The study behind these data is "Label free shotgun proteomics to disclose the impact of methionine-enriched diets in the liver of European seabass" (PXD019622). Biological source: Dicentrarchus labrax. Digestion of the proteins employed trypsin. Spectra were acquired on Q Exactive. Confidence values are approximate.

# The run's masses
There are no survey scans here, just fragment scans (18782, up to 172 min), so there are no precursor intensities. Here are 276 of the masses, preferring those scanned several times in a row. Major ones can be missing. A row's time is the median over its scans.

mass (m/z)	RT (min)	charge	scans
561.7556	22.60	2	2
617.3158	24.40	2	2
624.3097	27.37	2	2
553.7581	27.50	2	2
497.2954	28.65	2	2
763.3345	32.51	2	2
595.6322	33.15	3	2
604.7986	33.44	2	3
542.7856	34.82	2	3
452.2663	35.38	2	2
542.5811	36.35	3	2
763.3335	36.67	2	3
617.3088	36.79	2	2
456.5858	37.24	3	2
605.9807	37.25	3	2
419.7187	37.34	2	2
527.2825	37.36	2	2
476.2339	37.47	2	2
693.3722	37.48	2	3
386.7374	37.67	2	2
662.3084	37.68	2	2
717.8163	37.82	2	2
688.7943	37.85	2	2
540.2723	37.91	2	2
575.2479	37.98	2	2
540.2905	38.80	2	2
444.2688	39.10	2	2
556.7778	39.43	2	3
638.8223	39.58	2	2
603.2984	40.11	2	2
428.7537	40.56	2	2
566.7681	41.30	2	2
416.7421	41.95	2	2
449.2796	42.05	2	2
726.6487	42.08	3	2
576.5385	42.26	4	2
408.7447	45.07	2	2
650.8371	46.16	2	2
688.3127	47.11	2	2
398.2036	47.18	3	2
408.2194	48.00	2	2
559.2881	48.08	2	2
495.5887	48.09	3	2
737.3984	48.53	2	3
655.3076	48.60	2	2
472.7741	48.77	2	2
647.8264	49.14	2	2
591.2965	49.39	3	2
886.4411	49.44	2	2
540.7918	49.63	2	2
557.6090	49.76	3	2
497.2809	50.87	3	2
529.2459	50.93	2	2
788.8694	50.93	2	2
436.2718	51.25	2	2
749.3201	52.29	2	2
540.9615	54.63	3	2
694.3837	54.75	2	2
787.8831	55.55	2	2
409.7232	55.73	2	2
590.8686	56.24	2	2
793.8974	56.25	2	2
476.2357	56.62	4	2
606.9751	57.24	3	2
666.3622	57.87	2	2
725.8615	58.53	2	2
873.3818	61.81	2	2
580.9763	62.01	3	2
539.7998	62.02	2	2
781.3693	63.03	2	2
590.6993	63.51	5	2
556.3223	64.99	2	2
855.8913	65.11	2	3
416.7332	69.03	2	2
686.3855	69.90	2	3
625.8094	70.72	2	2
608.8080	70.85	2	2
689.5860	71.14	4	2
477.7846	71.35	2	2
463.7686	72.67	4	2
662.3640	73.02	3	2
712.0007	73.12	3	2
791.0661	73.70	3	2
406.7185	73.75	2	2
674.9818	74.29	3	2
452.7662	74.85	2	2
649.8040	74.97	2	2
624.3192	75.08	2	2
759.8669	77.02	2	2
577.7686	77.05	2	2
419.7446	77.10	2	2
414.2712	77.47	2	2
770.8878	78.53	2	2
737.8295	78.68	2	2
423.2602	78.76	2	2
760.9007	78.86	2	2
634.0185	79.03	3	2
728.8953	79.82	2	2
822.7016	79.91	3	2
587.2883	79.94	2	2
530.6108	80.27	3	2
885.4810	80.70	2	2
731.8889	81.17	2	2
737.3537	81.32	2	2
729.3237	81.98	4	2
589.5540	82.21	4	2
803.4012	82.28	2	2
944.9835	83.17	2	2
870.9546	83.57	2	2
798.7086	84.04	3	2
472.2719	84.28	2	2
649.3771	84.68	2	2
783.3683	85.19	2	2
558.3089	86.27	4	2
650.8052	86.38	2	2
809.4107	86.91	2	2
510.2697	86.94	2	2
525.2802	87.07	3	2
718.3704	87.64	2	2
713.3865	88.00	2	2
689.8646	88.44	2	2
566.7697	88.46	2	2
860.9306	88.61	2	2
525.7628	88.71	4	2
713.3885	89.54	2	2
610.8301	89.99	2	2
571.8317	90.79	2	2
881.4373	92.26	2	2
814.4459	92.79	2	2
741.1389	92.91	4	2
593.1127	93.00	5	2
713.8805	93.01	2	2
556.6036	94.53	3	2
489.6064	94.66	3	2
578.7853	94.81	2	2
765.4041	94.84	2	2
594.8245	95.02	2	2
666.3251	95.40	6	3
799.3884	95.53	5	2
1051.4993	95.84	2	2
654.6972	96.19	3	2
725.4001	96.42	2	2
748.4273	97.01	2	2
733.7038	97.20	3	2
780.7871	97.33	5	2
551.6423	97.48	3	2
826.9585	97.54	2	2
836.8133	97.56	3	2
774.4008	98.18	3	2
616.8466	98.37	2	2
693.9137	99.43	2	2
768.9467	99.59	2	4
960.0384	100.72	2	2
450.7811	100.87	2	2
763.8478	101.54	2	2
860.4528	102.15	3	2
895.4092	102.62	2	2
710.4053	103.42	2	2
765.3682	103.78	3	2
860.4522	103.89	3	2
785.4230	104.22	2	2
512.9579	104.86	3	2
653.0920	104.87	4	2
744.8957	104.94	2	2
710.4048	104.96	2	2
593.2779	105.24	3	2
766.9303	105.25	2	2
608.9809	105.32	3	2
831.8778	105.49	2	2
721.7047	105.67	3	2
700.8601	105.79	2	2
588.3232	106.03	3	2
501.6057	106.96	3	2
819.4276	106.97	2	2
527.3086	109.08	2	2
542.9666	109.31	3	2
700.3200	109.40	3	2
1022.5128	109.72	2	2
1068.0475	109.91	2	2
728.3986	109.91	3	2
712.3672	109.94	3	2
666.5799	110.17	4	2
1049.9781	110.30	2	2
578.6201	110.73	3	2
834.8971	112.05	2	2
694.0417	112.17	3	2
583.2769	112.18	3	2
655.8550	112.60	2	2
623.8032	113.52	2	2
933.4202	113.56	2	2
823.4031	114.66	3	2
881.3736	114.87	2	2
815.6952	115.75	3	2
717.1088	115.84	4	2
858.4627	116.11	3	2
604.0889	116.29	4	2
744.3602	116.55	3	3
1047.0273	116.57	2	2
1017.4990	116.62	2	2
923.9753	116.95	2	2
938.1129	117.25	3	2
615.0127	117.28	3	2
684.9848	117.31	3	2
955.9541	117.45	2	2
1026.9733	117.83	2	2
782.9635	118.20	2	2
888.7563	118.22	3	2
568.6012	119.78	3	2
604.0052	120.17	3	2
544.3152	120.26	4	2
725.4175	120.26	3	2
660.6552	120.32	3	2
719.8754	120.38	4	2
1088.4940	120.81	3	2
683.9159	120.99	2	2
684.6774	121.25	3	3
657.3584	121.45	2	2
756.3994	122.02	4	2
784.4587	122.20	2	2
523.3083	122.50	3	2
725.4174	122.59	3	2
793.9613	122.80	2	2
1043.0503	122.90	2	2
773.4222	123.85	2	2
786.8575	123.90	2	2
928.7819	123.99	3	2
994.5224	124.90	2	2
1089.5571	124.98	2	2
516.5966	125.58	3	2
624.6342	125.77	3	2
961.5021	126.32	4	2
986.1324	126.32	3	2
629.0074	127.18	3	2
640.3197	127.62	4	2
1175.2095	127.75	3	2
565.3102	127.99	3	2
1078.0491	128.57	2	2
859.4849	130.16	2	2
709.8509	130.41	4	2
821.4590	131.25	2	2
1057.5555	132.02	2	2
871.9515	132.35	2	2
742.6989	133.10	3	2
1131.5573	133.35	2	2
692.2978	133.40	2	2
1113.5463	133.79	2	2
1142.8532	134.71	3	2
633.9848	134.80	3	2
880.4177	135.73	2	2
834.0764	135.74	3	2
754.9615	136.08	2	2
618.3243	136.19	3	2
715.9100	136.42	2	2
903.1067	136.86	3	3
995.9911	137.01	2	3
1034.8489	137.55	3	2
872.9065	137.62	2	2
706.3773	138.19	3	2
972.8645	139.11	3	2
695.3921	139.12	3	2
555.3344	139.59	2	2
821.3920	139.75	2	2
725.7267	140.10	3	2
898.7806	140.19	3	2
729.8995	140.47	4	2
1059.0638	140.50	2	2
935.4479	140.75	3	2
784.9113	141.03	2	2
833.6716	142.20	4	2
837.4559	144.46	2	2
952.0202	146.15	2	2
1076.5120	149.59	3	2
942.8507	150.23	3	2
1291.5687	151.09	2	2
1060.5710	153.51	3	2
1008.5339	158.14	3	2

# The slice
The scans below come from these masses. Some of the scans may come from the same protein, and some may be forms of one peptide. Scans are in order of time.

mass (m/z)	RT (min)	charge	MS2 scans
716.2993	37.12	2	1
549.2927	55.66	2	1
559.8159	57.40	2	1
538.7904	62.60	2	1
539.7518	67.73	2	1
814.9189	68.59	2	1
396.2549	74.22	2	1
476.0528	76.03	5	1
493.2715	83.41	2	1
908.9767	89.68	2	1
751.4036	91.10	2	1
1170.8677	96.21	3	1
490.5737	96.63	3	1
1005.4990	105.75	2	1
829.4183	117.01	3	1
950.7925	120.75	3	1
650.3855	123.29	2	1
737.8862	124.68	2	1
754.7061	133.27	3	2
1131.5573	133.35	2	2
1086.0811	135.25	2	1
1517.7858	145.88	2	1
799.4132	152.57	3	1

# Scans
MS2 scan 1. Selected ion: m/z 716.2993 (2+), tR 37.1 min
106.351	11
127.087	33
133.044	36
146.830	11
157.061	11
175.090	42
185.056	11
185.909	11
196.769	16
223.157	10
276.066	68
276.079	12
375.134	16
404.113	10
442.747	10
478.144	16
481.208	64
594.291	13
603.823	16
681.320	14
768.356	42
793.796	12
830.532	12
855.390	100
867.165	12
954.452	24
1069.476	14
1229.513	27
Top hit: AMC[Carbamidomethyl]DVSSSISC[Carbamidomethyl]SK (confidence 0.99)
Peak identities: 481.208 is y4 | 594.291 is y5 | 681.320 is y6 | 768.356 is y7 | 855.390 is y8 | 954.452 is y9 | 1069.476 is y10 | 1229.513 is y11 | 478.144 is b4 | 175.090 is a2 | 276.066 is internal C[Carbamidomethyl]D | 375.134 is internal C[Carbamidomethyl]DV | 133.044 is C(cam) immonium

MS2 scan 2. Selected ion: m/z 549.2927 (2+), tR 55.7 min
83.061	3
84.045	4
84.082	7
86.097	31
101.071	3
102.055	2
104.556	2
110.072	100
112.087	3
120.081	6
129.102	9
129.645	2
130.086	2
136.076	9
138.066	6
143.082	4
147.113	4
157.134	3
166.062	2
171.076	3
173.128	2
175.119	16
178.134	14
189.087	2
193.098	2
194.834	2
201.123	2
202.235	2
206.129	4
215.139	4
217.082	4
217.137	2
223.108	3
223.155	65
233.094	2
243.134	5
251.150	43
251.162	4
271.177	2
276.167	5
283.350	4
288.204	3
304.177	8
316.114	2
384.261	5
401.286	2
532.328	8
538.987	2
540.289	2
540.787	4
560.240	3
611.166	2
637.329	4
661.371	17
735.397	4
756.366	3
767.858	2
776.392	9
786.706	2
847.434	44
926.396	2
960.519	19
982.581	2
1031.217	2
Top hit: HLADEMLLR (confidence 0.99)
Peak identities: 175.119 is y1 | 288.204 is y2 | 401.286 is y3 | 532.328 is y4 | 661.371 is y5 | 776.392 is y6 | 847.434 is y7 | 960.519 is y8 | 251.150 is b2 | 271.177 is y2-NH3 | 384.261 is y3-NH3 | 304.177 is b3-H2O | 223.155 is a2 | 540.289 is precursor-H2O(2+) | 316.114 is internal ADE | 84.045 is E-H2O immonium | 86.097 is L/I immonium | 102.055 is E immonium | 110.072 is H immonium | 112.087 is R-NH3 immonium

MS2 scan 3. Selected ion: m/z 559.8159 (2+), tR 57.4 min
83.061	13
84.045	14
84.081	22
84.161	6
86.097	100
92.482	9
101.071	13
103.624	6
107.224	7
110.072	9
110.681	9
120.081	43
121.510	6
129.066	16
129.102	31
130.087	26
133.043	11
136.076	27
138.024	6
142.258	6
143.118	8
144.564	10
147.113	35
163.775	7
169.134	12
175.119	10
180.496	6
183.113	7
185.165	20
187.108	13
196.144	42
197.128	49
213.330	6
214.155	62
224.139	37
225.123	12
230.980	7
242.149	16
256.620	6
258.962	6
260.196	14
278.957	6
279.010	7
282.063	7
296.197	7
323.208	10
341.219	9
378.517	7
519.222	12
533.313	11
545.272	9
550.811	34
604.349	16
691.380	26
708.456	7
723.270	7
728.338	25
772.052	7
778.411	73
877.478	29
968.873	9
Top hit: QLVSSAC[Carbamidomethyl]LIK (confidence 0.99)
Peak identities: 147.113 is y1 | 260.196 is y2 | 533.313 is y4 | 604.349 is y5 | 691.380 is y6 | 778.411 is y7 | 877.478 is y8 | 242.149 is b2 | 341.219 is b3 | 129.102 is y1-H2O | 130.087 is y1-NH3 | 224.139 is b2-H2O | 225.123 is b2-NH3 | 323.208 is b3-H2O | 728.338 is b7-H2O | 101.071 is a1 | 214.155 is a2 | 550.811 is precursor-H2O(2+) | 187.108 is internal VS | 84.045 is Q-NH3 immonium | 84.081 is K-NH3 immonium | 86.097 is L/I immonium | 133.043 is C(cam) immonium

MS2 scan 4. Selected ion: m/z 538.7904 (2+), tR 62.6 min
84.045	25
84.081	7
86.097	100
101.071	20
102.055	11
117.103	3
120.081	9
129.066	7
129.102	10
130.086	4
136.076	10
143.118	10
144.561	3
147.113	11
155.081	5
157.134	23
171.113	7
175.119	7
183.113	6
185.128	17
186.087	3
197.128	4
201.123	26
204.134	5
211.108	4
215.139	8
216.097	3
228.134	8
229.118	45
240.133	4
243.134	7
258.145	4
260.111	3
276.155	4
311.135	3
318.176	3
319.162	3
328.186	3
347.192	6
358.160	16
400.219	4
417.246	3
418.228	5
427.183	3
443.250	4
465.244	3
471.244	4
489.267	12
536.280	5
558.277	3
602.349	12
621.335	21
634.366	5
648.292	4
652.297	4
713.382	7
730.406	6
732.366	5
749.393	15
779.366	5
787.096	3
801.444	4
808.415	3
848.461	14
Top hit: VEVQGFIER (confidence 0.98)
Peak identities: 175.119 is y1 | 417.246 is y3 | 621.335 is y5 | 749.393 is y6 | 848.461 is y7 | 229.118 is b2 | 328.186 is b3 | 400.219 is y3-NH3 | 732.366 is y6-NH3 | 211.108 is b2-H2O | 201.123 is a2 | 186.087 is internal QG | 215.139 is internal IE-CO | 228.134 is internal VQ | 243.134 is internal IE | 84.045 is E-H2O immonium | 86.097 is L/I immonium | 101.071 is Q immonium | 102.055 is E immonium | 120.081 is F immonium

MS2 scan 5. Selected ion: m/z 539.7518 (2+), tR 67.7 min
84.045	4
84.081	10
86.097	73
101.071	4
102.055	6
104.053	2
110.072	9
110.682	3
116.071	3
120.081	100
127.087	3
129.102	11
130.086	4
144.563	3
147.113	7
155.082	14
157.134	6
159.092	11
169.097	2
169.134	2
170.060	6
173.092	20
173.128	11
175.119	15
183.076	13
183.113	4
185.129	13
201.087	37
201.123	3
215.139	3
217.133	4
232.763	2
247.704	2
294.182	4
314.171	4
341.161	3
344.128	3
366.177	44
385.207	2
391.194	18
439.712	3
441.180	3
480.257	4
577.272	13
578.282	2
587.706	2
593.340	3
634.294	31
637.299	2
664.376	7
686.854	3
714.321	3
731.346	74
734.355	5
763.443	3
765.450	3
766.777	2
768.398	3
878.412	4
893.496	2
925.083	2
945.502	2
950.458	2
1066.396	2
Top hit: EAFPGWSER (confidence 0.99)
Peak identities: 175.119 is y1 | 391.194 is y3 | 577.272 is y4 | 634.294 is y5 | 731.346 is y6 | 366.177 is y6(2+) | 878.412 is y7 | 439.712 is y7(2+) | 201.087 is b2 | 714.321 is y6-NH3 | 183.076 is b2-H2O | 102.055 is a1 | 173.092 is a2 | 127.087 is internal PG-CO | 155.082 is internal PG | 341.161 is internal PGW | 84.045 is E-H2O immonium | 120.081 is F immonium | 159.092 is W immonium

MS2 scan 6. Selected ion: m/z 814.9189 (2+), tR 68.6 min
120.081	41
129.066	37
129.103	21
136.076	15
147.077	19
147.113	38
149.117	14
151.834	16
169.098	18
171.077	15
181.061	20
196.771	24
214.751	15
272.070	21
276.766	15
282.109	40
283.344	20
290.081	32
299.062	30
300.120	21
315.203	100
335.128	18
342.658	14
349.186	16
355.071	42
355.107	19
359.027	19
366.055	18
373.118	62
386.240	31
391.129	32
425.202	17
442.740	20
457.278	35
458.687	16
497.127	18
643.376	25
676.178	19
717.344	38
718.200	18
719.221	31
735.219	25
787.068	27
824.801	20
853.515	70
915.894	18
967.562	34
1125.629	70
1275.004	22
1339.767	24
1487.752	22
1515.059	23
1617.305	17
Top hit: EC[Carbamidomethyl]TLGTNPISVAAPAK (confidence 0.99)
Peak identities: 147.113 is y1 | 315.203 is y3 | 386.240 is y4 | 457.278 is y5 | 643.376 is y7 | 853.515 is y9 | 967.562 is y10 | 1125.629 is y12 | 1339.767 is y14 | 290.081 is b2 | 391.129 is b3 | 129.103 is y1-H2O | 272.070 is b2-H2O | 373.118 is b3-H2O

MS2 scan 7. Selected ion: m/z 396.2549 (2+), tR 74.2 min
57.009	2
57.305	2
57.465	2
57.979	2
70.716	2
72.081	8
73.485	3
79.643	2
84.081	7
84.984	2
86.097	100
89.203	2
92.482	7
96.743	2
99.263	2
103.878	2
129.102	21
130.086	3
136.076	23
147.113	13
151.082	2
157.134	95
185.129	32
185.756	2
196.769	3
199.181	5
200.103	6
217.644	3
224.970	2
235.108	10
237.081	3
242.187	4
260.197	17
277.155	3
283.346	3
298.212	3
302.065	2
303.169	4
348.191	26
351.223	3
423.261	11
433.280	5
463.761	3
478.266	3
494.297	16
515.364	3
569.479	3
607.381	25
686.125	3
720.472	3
Top hit: ALLAYLK (confidence 0.99)
Peak identities: 147.113 is y1 | 260.197 is y2 | 423.261 is y3 | 494.297 is y4 | 607.381 is y5 | 720.472 is y6 | 185.129 is b2 | 298.212 is b3 | 129.102 is y1-H2O | 130.086 is y1-NH3 | 242.187 is y2-H2O | 157.134 is a2 | 235.108 is internal AY | 277.155 is internal YL | 348.191 is internal LAY | 84.081 is K-NH3 immonium | 86.097 is L/I immonium | 136.076 is Y immonium

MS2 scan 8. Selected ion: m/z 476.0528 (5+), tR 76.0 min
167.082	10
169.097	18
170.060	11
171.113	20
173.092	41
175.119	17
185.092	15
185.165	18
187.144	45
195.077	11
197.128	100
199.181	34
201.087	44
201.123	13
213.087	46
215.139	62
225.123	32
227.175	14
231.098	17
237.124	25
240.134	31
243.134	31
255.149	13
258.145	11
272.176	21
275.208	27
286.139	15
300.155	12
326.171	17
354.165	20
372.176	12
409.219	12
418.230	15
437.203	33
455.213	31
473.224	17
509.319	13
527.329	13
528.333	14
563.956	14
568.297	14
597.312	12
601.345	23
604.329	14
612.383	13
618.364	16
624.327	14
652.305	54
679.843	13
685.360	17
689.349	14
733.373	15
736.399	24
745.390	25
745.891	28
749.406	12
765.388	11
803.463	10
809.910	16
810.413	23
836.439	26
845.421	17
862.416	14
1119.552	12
Top hit: not identified

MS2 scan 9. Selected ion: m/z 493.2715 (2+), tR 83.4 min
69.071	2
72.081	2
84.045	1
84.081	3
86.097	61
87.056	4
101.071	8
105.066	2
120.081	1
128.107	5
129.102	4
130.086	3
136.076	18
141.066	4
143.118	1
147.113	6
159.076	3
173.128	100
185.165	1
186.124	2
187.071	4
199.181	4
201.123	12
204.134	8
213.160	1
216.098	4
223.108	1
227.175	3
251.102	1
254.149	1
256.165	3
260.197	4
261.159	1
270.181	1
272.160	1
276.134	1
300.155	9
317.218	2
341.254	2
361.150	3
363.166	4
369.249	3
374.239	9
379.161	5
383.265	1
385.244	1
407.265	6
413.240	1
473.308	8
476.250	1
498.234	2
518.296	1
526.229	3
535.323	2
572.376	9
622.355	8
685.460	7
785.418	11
Top hit: SIYSQFLK (confidence 0.99)
Peak identities: 147.113 is y1 | 260.197 is y2 | 407.265 is y3 | 535.323 is y4 | 622.355 is y5 | 785.418 is y6 | 201.123 is b2 | 129.102 is y1-H2O | 130.086 is y1-NH3 | 518.296 is y4-NH3 | 173.128 is a2 | 216.098 is internal SQ | 223.108 is internal YS-CO | 251.102 is internal YS | 261.159 is internal FL | 276.134 is internal QF | 361.150 is internal YSQ-H2O | 363.166 is internal SQF | 379.161 is internal YSQ | 476.250 is internal SQFL | 526.229 is internal YSQF | 84.045 is Q-NH3 immonium | 84.081 is K-NH3 immonium | 86.097 is L/I immonium | 101.071 is Q immonium | 120.081 is F immonium | 136.076 is Y immonium
Likely co-fragmented peptide: ADILVVGIGK, charge 2, m/z 492.81; its peaks: 187.071 is b2 | 204.134 is y2 | 300.155 is b3 | 317.218 is y3 | 374.239 is y4 | 413.240 is b4 | 473.308 is y5 | 572.376 is y6 | 685.460 is y7

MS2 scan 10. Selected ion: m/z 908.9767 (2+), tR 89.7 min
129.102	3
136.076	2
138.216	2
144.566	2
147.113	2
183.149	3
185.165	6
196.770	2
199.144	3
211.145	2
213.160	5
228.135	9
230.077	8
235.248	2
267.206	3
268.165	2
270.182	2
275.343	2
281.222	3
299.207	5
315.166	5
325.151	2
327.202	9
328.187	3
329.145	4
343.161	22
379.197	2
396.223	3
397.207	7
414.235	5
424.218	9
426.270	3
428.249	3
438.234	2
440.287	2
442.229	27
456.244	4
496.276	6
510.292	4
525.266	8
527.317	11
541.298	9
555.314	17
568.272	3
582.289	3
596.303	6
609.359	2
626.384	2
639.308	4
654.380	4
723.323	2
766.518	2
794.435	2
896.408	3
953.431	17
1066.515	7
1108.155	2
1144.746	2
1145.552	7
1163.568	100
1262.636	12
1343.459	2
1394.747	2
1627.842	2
Top hit: VLDGGLVPIGGNEATGGYK (confidence 0.99)
Peak identities: 147.113 is y1 | 424.218 is y4 | 525.266 is y5 | 596.303 is y6 | 896.408 is y9 | 953.431 is y10 | 1066.515 is y11 | 1163.568 is y12 | 582.289 is y12(2+) | 1262.636 is y13 | 213.160 is b2 | 328.187 is b3 | 442.229 is b5 | 555.314 is b6 | 654.380 is b7 | 129.102 is y1-H2O | 1145.552 is y12-H2O | 185.165 is a2 | 414.235 is a5 | 527.317 is a6 | 626.384 is a7 | 183.149 is internal PI-CO | 211.145 is internal PI | 228.135 is internal GGL | 230.077 is internal DGG | 268.165 is internal PIG | 270.182 is internal GLV | 327.202 is internal GGLV | 343.161 is internal LDGG | 568.272 is internal PIGGNE | 136.076 is Y immonium

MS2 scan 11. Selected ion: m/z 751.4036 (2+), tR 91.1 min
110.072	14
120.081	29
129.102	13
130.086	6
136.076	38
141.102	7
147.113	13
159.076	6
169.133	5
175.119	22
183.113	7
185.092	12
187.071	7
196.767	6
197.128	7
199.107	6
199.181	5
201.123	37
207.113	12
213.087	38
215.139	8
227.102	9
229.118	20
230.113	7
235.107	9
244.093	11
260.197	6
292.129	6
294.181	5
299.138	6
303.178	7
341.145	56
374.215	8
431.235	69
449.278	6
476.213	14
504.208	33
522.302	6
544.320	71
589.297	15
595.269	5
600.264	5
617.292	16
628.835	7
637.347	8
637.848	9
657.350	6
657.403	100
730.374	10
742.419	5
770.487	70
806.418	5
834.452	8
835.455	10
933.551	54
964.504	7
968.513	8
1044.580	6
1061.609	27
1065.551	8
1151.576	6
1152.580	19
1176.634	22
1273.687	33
Top hit: VEPDQYIILGAQR (confidence 0.99)
Peak identities: 175.119 is y1 | 303.178 is y2 | 374.215 is y3 | 431.235 is y4 | 544.320 is y5 | 657.403 is y6 | 770.487 is y7 | 933.551 is y8 | 1061.609 is y9 | 1176.634 is y10 | 1273.687 is y11 | 637.347 is y11(2+) | 229.118 is b2 | 1044.580 is y9-NH3 | 628.835 is y11-NH3(2+) | 201.123 is a2 | 185.092 is internal PD-CO | 199.107 is internal EP-CO | 213.087 is internal PD | 227.102 is internal EP | 244.093 is internal DQ | 292.129 is internal QY | 341.145 is internal PDQ | 504.208 is internal PDQY | 617.292 is internal PDQYI | 730.374 is internal PDQYII | 136.076 is Y immonium | 637.848 is y11(2+) iso1

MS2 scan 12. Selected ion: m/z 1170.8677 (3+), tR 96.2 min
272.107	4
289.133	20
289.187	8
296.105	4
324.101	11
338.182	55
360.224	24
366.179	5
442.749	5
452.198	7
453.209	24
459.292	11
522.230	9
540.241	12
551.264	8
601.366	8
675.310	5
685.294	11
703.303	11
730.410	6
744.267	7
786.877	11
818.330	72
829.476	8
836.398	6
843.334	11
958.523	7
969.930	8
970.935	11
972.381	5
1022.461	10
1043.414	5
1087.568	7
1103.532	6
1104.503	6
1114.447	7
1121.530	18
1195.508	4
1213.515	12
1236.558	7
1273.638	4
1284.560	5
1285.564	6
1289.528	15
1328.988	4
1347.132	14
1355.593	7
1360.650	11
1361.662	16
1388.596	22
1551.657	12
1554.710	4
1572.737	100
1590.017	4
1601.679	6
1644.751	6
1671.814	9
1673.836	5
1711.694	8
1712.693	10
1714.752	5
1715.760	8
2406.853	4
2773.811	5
Top hit: SHIDSYDPSTGEVYC[Carbamidomethyl]KVPDSGEEEVEAAVAAAK (confidence 0.99)
Peak identities: 289.187 is y3 | 360.224 is y4 | 459.292 is y5 | 601.366 is y7 | 730.410 is y8 | 829.476 is y9 | 958.523 is y10 | 1087.568 is y11 | 1273.638 is y13 | 1360.650 is y14 | 1572.737 is y16 | 786.877 is y16(2+) | 1671.814 is y17 | 1347.132 is y26(2+) | 338.182 is b3 | 453.209 is b4 | 540.241 is b5 | 703.303 is b6 | 818.330 is b7 | 1289.528 is b12 | 1388.596 is b13 | 1551.657 is b14 | 1711.694 is b15 | 969.930 is b17(2+) | 522.230 is b5-H2O | 685.294 is b6-H2O | 675.310 is a6 | 289.133 is internal C[Carbamidomethyl]K | 296.105 is internal YC[Carbamidomethyl]-CO | 324.101 is internal YC[Carbamidomethyl] | 366.179 is internal HID | 452.198 is internal YC[Carbamidomethyl]K | 551.264 is internal VYC[Carbamidomethyl]K | 1361.662 is y14 iso1 | 1712.693 is b15 iso1

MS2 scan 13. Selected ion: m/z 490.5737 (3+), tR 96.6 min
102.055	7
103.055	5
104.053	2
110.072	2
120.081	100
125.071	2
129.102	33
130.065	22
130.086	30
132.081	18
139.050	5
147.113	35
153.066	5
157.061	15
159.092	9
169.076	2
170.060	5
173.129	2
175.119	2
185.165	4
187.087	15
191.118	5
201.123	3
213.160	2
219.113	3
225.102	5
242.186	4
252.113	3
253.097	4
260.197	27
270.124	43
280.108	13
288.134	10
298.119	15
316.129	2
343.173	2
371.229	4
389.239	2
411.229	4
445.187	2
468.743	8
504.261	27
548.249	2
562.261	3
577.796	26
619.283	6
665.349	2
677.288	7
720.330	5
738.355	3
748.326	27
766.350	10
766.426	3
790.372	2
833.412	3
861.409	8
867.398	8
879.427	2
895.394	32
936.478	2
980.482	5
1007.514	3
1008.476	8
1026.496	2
Top hit: EWFADRFEELK (confidence 0.99)
Peak identities: 147.113 is y1 | 260.197 is y2 | 389.239 is y3 | 665.349 is y5 | 411.229 is y6(2+) | 936.478 is y7 | 468.743 is y7(2+) | 1007.514 is y8 | 504.261 is y8(2+) | 577.796 is y9(2+) | 316.129 is b2 | 129.102 is y1-H2O | 130.086 is y1-NH3 | 242.186 is y2-H2O | 371.229 is y3-H2O | 298.119 is b2-H2O | 445.187 is b3-H2O | 102.055 is a1 | 288.134 is a2 | 191.118 is internal FA-CO | 219.113 is internal FA | 343.173 is internal ADR | 548.249 is internal DRFE | 562.261 is internal RFEE | 120.081 is F immonium | 159.092 is W immonium

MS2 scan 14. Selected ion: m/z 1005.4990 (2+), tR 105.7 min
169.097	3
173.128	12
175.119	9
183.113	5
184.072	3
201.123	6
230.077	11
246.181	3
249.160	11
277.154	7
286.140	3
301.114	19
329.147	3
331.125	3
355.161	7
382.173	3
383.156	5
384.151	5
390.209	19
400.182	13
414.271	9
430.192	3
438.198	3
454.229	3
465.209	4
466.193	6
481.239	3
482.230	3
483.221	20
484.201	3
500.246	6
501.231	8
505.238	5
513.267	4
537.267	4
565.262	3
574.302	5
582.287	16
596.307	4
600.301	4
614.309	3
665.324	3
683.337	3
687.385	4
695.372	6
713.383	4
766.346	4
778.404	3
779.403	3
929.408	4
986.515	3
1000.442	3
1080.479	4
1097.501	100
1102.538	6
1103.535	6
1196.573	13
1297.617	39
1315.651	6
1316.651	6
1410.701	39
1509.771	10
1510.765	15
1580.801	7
Top hit: TVN[Deamidated]NAVITVPAYFNDSQR (confidence 0.55); alternatively TVNN[Deamidated]AVITVPAYFNDSQR (confidence 0.40)
Peak identities, assuming the first: 175.119 is y1 | 390.209 is y3 | 505.238 is y4 | 766.346 is y6 | 929.408 is y7 | 1000.442 is y8 | 1097.501 is y9 | 1196.573 is y10 | 1297.617 is y11 | 1410.701 is y12 | 1509.771 is y13 | 1580.801 is y14 | 201.123 is b2 | 430.192 is b4 | 501.231 is b5 | 600.301 is b6 | 713.383 is b7 | 1080.479 is y9-NH3 | 183.113 is b2-H2O | 483.221 is b5-H2O | 484.201 is b5-NH3 | 582.287 is b6-H2O | 695.372 is b7-H2O | 173.128 is a2 | 169.097 is internal PA | 230.077 is internal N[Deamidated]N | 301.114 is internal N[Deamidated]NA | 329.147 is internal VN[Deamidated]N | 331.125 is internal DSQ | 400.182 is internal VN[Deamidated]NA | 1510.765 is y13 iso1

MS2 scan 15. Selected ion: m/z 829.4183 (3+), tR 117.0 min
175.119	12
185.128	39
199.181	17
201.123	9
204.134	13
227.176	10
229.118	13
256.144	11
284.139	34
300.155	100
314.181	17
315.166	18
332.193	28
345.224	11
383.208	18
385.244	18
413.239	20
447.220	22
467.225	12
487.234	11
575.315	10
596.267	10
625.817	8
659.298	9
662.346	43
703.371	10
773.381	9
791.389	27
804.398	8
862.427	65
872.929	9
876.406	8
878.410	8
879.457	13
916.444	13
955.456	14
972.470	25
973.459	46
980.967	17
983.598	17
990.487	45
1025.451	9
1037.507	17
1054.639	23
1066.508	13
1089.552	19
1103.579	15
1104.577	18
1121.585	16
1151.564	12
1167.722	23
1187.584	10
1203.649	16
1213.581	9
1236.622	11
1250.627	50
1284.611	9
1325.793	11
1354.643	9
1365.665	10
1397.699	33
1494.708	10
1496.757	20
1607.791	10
Top hit: LADLLESHLEEFVQAESKDQGK (confidence 0.99)
Peak identities: 204.134 is y2 | 332.193 is y3 | 447.220 is y4 | 575.315 is y5 | 662.346 is y6 | 791.389 is y7 | 862.427 is y8 | 990.487 is y9 | 1089.552 is y10 | 1236.622 is y11 | 1365.665 is y12 | 1494.708 is y13 | 1607.791 is y14 | 804.398 is y14(2+) | 872.929 is y15(2+) | 916.444 is y16(2+) | 980.967 is y17(2+) | 1037.507 is y18(2+) | 1151.564 is y20(2+) | 185.128 is b2 | 300.155 is b3 | 413.239 is b4 | 879.457 is b8 | 1121.585 is b10 | 1250.627 is b11 | 625.817 is b11(2+) | 1397.699 is b12 | 1496.757 is b13 | 314.181 is y3-H2O | 315.166 is y3-NH3 | 773.381 is y7-H2O | 972.470 is y9-H2O | 973.459 is y9-NH3 | 487.234 is y9-NH3(2+) | 1103.579 is b10-H2O | 385.244 is a4 | 199.181 is internal LL-CO | 201.123 is internal DL-CO | 227.176 is internal LL | 229.118 is internal DL | 467.225 is internal LESH | 1104.577 is b10-H2O iso1

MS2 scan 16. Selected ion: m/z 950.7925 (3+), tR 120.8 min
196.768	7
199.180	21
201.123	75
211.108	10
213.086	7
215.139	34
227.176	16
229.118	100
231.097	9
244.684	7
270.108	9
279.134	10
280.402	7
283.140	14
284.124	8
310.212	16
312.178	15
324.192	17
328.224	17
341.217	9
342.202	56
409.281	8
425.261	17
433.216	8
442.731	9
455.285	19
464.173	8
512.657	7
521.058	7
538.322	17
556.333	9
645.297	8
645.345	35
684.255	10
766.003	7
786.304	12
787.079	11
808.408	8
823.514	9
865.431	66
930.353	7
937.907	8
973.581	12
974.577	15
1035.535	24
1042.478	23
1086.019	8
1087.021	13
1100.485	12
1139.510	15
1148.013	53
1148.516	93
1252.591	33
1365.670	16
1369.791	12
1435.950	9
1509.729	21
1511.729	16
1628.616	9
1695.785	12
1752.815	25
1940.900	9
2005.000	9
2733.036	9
Top hit: EVIITPN[Deamidated]GSWGGEGSLGC[Carbamidomethyl]GIGYGYLHR (confidence 0.90)
Peak identities: 312.178 is y2 | 425.261 is y3 | 645.345 is y5 | 808.408 is y6 | 865.431 is y7 | 433.216 is y7(2+) | 1035.535 is y9 | 1252.591 is y11 | 1365.670 is y12 | 1509.729 is y14 | 1695.785 is y16 | 1752.815 is y17 | 1148.013 is y22(2+) | 229.118 is b2 | 342.202 is b3 | 455.285 is b4 | 556.333 is b5 | 1139.510 is y22-NH3(2+) | 211.108 is b2-H2O | 324.192 is b3-H2O | 538.322 is b5-H2O | 201.123 is a2 | 199.180 is internal II-CO | 213.086 is internal PN[Deamidated] | 215.139 is internal IT | 227.176 is internal II | 270.108 is internal PN[Deamidated]G | 310.212 is internal IIT-H2O | 328.224 is internal IIT | 1148.516 is y22(2+) iso1

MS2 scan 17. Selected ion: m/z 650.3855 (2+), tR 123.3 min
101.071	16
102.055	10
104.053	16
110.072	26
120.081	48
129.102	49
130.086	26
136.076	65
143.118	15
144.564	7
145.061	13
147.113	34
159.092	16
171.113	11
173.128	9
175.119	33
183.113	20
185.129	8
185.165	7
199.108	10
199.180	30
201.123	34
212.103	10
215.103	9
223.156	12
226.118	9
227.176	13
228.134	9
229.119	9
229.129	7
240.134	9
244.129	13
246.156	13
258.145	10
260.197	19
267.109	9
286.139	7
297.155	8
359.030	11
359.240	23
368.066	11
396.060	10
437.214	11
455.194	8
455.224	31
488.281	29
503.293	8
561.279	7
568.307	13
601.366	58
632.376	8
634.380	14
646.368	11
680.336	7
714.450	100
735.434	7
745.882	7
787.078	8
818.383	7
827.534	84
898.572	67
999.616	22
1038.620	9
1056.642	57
Top hit: SGVGTAILLELAR (confidence 0.99)
Peak identities: 175.119 is y1 | 246.156 is y2 | 359.240 is y3 | 488.281 is y4 | 601.366 is y5 | 714.450 is y6 | 827.534 is y7 | 898.572 is y8 | 999.616 is y9 | 1056.642 is y10 | 145.061 is b2 | 244.129 is b3 | 229.129 is y2-NH3 | 226.118 is b3-H2O | 455.224 is b6-H2O | 568.307 is b7-H2O | 185.129 is internal AI | 199.180 is internal IL-CO | 227.176 is internal IL | 240.134 is internal VGT-H2O | 258.145 is internal VGT | 102.055 is E immonium

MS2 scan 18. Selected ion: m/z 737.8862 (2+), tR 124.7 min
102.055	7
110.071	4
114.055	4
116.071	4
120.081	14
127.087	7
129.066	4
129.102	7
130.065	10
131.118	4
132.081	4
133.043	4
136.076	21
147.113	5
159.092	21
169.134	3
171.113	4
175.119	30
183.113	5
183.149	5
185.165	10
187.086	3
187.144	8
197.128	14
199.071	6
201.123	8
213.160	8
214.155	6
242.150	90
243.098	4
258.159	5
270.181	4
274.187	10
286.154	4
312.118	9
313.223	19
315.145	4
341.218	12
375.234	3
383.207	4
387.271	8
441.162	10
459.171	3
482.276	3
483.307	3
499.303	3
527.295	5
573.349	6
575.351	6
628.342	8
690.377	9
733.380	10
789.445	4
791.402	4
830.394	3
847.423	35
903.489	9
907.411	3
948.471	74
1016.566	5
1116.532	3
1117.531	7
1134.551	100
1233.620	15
Top hit: AGLVWTNC[Carbamidomethyl]WLVR (confidence 0.99)
Peak identities: 175.119 is y1 | 274.187 is y2 | 387.271 is y3 | 573.349 is y4 | 733.380 is y5 | 847.423 is y6 | 948.471 is y7 | 1134.551 is y8 | 1233.620 is y9 | 129.066 is b2 | 242.150 is b3 | 341.218 is b4 | 527.295 is b5 | 628.342 is b6 | 830.394 is y6-NH3 | 1116.532 is y8-H2O | 1117.531 is y8-NH3 | 214.155 is a3 | 313.223 is a4 | 499.303 is a5 | 171.113 is internal GL | 185.165 is internal LV-CO | 213.160 is internal LV | 258.159 is internal VW-CO | 270.181 is internal GLV | 286.154 is internal VW | 133.043 is C(cam) immonium | 159.092 is W immonium

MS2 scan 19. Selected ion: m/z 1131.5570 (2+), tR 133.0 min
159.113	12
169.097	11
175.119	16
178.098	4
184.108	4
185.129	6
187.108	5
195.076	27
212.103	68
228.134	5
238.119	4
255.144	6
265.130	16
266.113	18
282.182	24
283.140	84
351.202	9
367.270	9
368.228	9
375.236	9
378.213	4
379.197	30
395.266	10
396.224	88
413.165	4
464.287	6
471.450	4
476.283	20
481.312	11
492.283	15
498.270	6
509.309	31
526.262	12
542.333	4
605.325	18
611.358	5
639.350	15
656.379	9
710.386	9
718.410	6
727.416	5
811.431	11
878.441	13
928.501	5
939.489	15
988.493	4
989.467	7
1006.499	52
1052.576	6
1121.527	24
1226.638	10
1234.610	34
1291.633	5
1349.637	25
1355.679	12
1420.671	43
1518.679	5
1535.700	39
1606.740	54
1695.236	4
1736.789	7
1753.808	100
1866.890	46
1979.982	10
Top hit: NPALIFADADLDQC[Carbamidomethyl]IETTVR (confidence 0.99)
Peak identities: 175.119 is y1 | 375.236 is y3 | 476.283 is y4 | 605.325 is y5 | 718.410 is y6 | 878.441 is y7 | 1006.499 is y8 | 1121.527 is y9 | 1234.610 is y10 | 1349.637 is y11 | 1420.671 is y12 | 1535.700 is y13 | 1606.740 is y14 | 1753.808 is y15 | 1866.890 is y16 | 1979.982 is y17 | 212.103 is b2 | 283.140 is b3 | 396.224 is b4 | 509.309 is b5 | 656.379 is b6 | 727.416 is b7 | 988.493 is y8-H2O | 989.467 is y8-NH3 | 1518.679 is y13-NH3 | 1736.789 is y15-NH3 | 195.076 is b2-NH3 | 265.130 is b3-H2O | 266.113 is b3-NH3 | 378.213 is b4-H2O | 379.197 is b4-NH3 | 492.283 is b5-NH3 | 639.350 is b6-NH3 | 710.386 is b7-NH3 | 184.108 is a2 | 255.144 is a3 | 368.228 is a4 | 481.312 is a5 | 169.097 is internal PA | 185.129 is internal AL | 282.182 is internal PAL | 395.266 is internal PALI | 542.333 is internal PALIF

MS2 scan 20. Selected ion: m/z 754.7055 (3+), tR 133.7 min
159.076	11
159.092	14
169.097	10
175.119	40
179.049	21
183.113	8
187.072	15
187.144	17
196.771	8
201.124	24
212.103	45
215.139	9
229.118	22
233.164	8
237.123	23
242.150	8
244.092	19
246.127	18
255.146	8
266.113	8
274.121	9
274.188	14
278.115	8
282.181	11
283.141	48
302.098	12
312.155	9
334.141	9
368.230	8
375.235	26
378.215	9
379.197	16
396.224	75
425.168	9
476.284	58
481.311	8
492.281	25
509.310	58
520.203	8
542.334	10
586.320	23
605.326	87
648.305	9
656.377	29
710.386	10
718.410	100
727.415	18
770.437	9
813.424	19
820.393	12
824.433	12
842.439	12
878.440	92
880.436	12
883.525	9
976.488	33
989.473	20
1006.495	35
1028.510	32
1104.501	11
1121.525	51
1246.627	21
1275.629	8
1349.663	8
The same neutral mass as scan 19, in a different charge state. Recurring here: that scan's y1, y3, y4, y5, y6, y7, y8 and y9.
Top hit: NPALIFADADLDQC[Carbamidomethyl]IETTVR (confidence 0.99)
Peak identities: 175.119 is y1 | 274.188 is y2 | 375.235 is y3 | 476.284 is y4 | 605.326 is y5 | 718.410 is y6 | 878.440 is y7 | 1006.495 is y8 | 1121.525 is y9 | 212.103 is b2 | 283.141 is b3 | 396.224 is b4 | 509.310 is b5 | 656.377 is b6 | 727.415 is b7 | 842.439 is b8 | 1028.510 is b10 | 989.473 is y8-NH3 | 1104.501 is y9-NH3 | 266.113 is b3-NH3 | 378.215 is b4-H2O | 379.197 is b4-NH3 | 492.281 is b5-NH3 | 710.386 is b7-NH3 | 824.433 is b8-H2O | 255.146 is a3 | 368.230 is a4 | 481.311 is a5 | 159.076 is internal AD-CO | 169.097 is internal PA | 183.113 is internal TV-H2O | 187.072 is internal AD | 201.124 is internal TV | 229.118 is internal DL | 244.092 is internal DQ | 246.127 is internal C[Carbamidomethyl]I-CO | 274.121 is internal C[Carbamidomethyl]I | 282.181 is internal PAL | 302.098 is internal DAD | 334.141 is internal FAD | 542.334 is internal PALIF

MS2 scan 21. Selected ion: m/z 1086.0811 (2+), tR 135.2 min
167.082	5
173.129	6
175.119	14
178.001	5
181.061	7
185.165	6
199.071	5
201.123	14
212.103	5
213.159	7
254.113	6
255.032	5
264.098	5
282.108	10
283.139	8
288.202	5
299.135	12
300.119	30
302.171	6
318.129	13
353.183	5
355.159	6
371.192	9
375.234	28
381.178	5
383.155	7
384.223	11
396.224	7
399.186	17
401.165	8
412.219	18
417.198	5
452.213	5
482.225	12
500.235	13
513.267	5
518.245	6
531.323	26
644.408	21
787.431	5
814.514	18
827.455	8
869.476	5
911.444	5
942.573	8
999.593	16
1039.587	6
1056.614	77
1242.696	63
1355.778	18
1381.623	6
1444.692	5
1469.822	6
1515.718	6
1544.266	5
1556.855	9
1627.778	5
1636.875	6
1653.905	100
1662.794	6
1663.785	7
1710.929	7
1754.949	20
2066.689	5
Top hit: ESTVTPSNLWGGQGLLGVSIR (confidence 0.99)
Peak identities: 175.119 is y1 | 288.202 is y2 | 375.234 is y3 | 531.323 is y5 | 644.408 is y6 | 814.514 is y8 | 942.573 is y9 | 999.593 is y10 | 1056.614 is y11 | 1242.696 is y12 | 1355.778 is y13 | 1469.822 is y14 | 1556.855 is y15 | 1653.905 is y16 | 827.455 is y16(2+) | 1754.949 is y17 | 318.129 is b3 | 417.198 is b4 | 518.245 is b5 | 1039.587 is y11-NH3 | 1636.875 is y16-NH3 | 199.071 is b2-H2O | 300.119 is b3-H2O | 399.186 is b4-H2O | 500.235 is b5-H2O | 911.444 is b9-H2O | 173.129 is internal TV-CO | 201.123 is internal TV | 299.135 is internal PSN | 302.171 is internal TVT | 412.219 is internal PSNL

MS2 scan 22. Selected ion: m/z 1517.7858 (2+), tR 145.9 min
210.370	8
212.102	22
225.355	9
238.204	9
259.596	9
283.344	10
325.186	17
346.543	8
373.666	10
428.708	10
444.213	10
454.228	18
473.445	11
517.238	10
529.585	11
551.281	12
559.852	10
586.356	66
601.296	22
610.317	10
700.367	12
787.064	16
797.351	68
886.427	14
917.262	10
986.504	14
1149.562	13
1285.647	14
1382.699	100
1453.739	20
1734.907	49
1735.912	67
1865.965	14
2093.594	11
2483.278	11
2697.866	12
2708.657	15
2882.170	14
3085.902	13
Top hit: LIGDPNLEFVAMPALAPPEVQMDPSLAAK (confidence 0.90)
Peak identities: 586.356 is y6 | 1285.647 is y12 | 1382.699 is y13 | 1453.739 is y14 | 1734.907 is y17 | 1865.965 is y18 | 610.317 is b6 | 325.186 is internal PNL | 454.228 is internal PNLE | 551.281 is internal PPEVQ | 601.296 is internal PNLEF | 700.367 is internal PNLEFV | 1735.912 is y17 iso1

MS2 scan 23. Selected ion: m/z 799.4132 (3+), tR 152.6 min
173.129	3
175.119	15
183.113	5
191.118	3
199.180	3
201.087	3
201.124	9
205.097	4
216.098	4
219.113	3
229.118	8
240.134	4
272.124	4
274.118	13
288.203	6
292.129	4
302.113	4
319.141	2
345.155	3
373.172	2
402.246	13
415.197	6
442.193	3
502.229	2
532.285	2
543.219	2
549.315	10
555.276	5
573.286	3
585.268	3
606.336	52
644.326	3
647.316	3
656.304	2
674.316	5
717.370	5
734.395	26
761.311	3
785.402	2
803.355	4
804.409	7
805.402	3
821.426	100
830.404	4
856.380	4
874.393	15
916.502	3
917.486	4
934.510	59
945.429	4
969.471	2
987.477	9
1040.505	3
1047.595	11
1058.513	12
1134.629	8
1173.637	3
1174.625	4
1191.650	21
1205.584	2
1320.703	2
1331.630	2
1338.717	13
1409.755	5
Top hit: LDWSTAEALAFGSLLSQGFNIR (confidence 0.99)
Peak identities: 175.119 is y1 | 288.203 is y2 | 402.246 is y3 | 549.315 is y4 | 606.336 is y5 | 734.395 is y6 | 821.426 is y7 | 934.510 is y8 | 1047.595 is y9 | 1134.629 is y10 | 1191.650 is y11 | 1338.717 is y12 | 1409.755 is y13 | 229.118 is b2 | 415.197 is b3 | 502.229 is b4 | 674.316 is b6 | 803.355 is b7 | 874.393 is b8 | 987.477 is b9 | 1058.513 is b10 | 1205.584 is b11 | 532.285 is y4-NH3 | 717.370 is y6-NH3 | 916.502 is y8-H2O | 917.486 is y8-NH3 | 1173.637 is y11-H2O | 1174.625 is y11-NH3 | 1320.703 is y12-H2O | 585.268 is b5-H2O | 656.304 is b6-H2O | 856.380 is b8-H2O | 969.471 is b9-H2O | 1040.505 is b10-H2O | 1331.630 is b13-H2O | 201.124 is a2 | 191.118 is internal AF-CO | 201.087 is internal AE | 205.097 is internal FG | 216.098 is internal SQ | 219.113 is internal AF | 272.124 is internal AEA | 274.118 is internal WS | 292.129 is internal FGS | 302.113 is internal DW | 319.141 is internal GFN | 373.172 is internal TAEA

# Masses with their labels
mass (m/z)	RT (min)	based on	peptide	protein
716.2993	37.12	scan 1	AMC[Carbamidomethyl]DVSSSISC[Carbamidomethyl]SK	vkorc1l1
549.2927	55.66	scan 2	HLADEMLLR	lmnb1
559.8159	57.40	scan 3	QLVSSAC[Carbamidomethyl]LIK	prmt1
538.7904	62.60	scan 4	VEVQGFIER	Malate dehydrogenase (A0A8C4IFI1)
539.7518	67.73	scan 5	EAFPGWSER	aldh8a1
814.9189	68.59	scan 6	EC[Carbamidomethyl]TLGTNPISVAAPAK	Malate dehydrogenase (A0A8C4IFI1)
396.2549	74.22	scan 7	ALLAYLK	agpat3
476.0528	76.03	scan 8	unknown	-
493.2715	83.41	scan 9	SIYSQFLK	aldh8a1
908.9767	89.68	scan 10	VLDGGLVPIGGNEATGGYK	Malate dehydrogenase (A0A8C4IFI1)
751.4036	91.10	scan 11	VEPDQYIILGAQR	tfr2
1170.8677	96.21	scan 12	SHIDSYDPSTGEVYC[Carbamidomethyl]KVPDSGEEEVEAAVAAAK	aldh8a1
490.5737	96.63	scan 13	EWFADRFEELK	2-oxoadipate dehydrogenase complex component E1 (A0A8C4IHJ2)
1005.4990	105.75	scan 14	TVN[Deamidated]NAVITVPAYFNDSQR (site uncertain)	Heat shock protein 8 (A0A8P4KLS4)
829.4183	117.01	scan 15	LADLLESHLEEFVQAESKDQGK	aldh8a1
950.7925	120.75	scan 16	EVIITPN[Deamidated]GSWGGEGSLGC[Carbamidomethyl]GIGYGYLHR	PDZ GRASP-type domain-containing protein (A0A8C4DF36)
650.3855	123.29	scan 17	SGVGTAILLELAR	tfr2
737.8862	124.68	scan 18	AGLVWTNC[Carbamidomethyl]WLVR	aldh8a1
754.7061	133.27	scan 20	NPALIFADADLDQC[Carbamidomethyl]IETTVR	aldh8a1
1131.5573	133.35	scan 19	NPALIFADADLDQC[Carbamidomethyl]IETTVR	aldh8a1
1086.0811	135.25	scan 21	ESTVTPSNLWGGQGLLGVSIR	PDZ GRASP-type domain-containing protein (A0A8C4DF36)
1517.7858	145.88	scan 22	LIGDPNLEFVAMPALAPPEVQMDPSLAAK	ran
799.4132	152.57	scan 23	LDWSTAEALAFGSLLSQGFNIR	2-oxoadipate dehydrogenase complex component E1 (A0A8C4IHJ2)

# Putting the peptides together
- Scans 4, 6 and 10: 3 peptides of Malate dehydrogenase (LOC127352788, A0A8C4IFI1). These scans cover residues 9-17, 154-169 and 217-235 of its 361 residues.
- Scans 5, 9, 12, 15, 18, 19 and 20: 6 peptides of 2-aminomuconic semialdehyde dehydrogenase (aldh8a1, A0A8C4E694). These scans cover residues 22-63, 75-96, 257-276, 297-304 and 439-450 of its 486 residues.
- Scans 11 and 17: 2 peptides of Transferrin receptor protein 2 (tfr2, A0A8P4G187). These scans cover residues 409-421 and 431-443 of its 784 residues.
- Scans 13 and 23: 2 peptides of 2-oxoadipate dehydrogenase complex component E1 (A0A8C4IHJ2). These scans cover residues 151-161 and 576-597 of its 925 residues.
- Scans 16 and 21: 2 peptides of PDZ GRASP-type domain-containing protein (LOC127373537, A0A8C4DF36). These scans cover residues 81-101 and 175-201 of its 439 residues.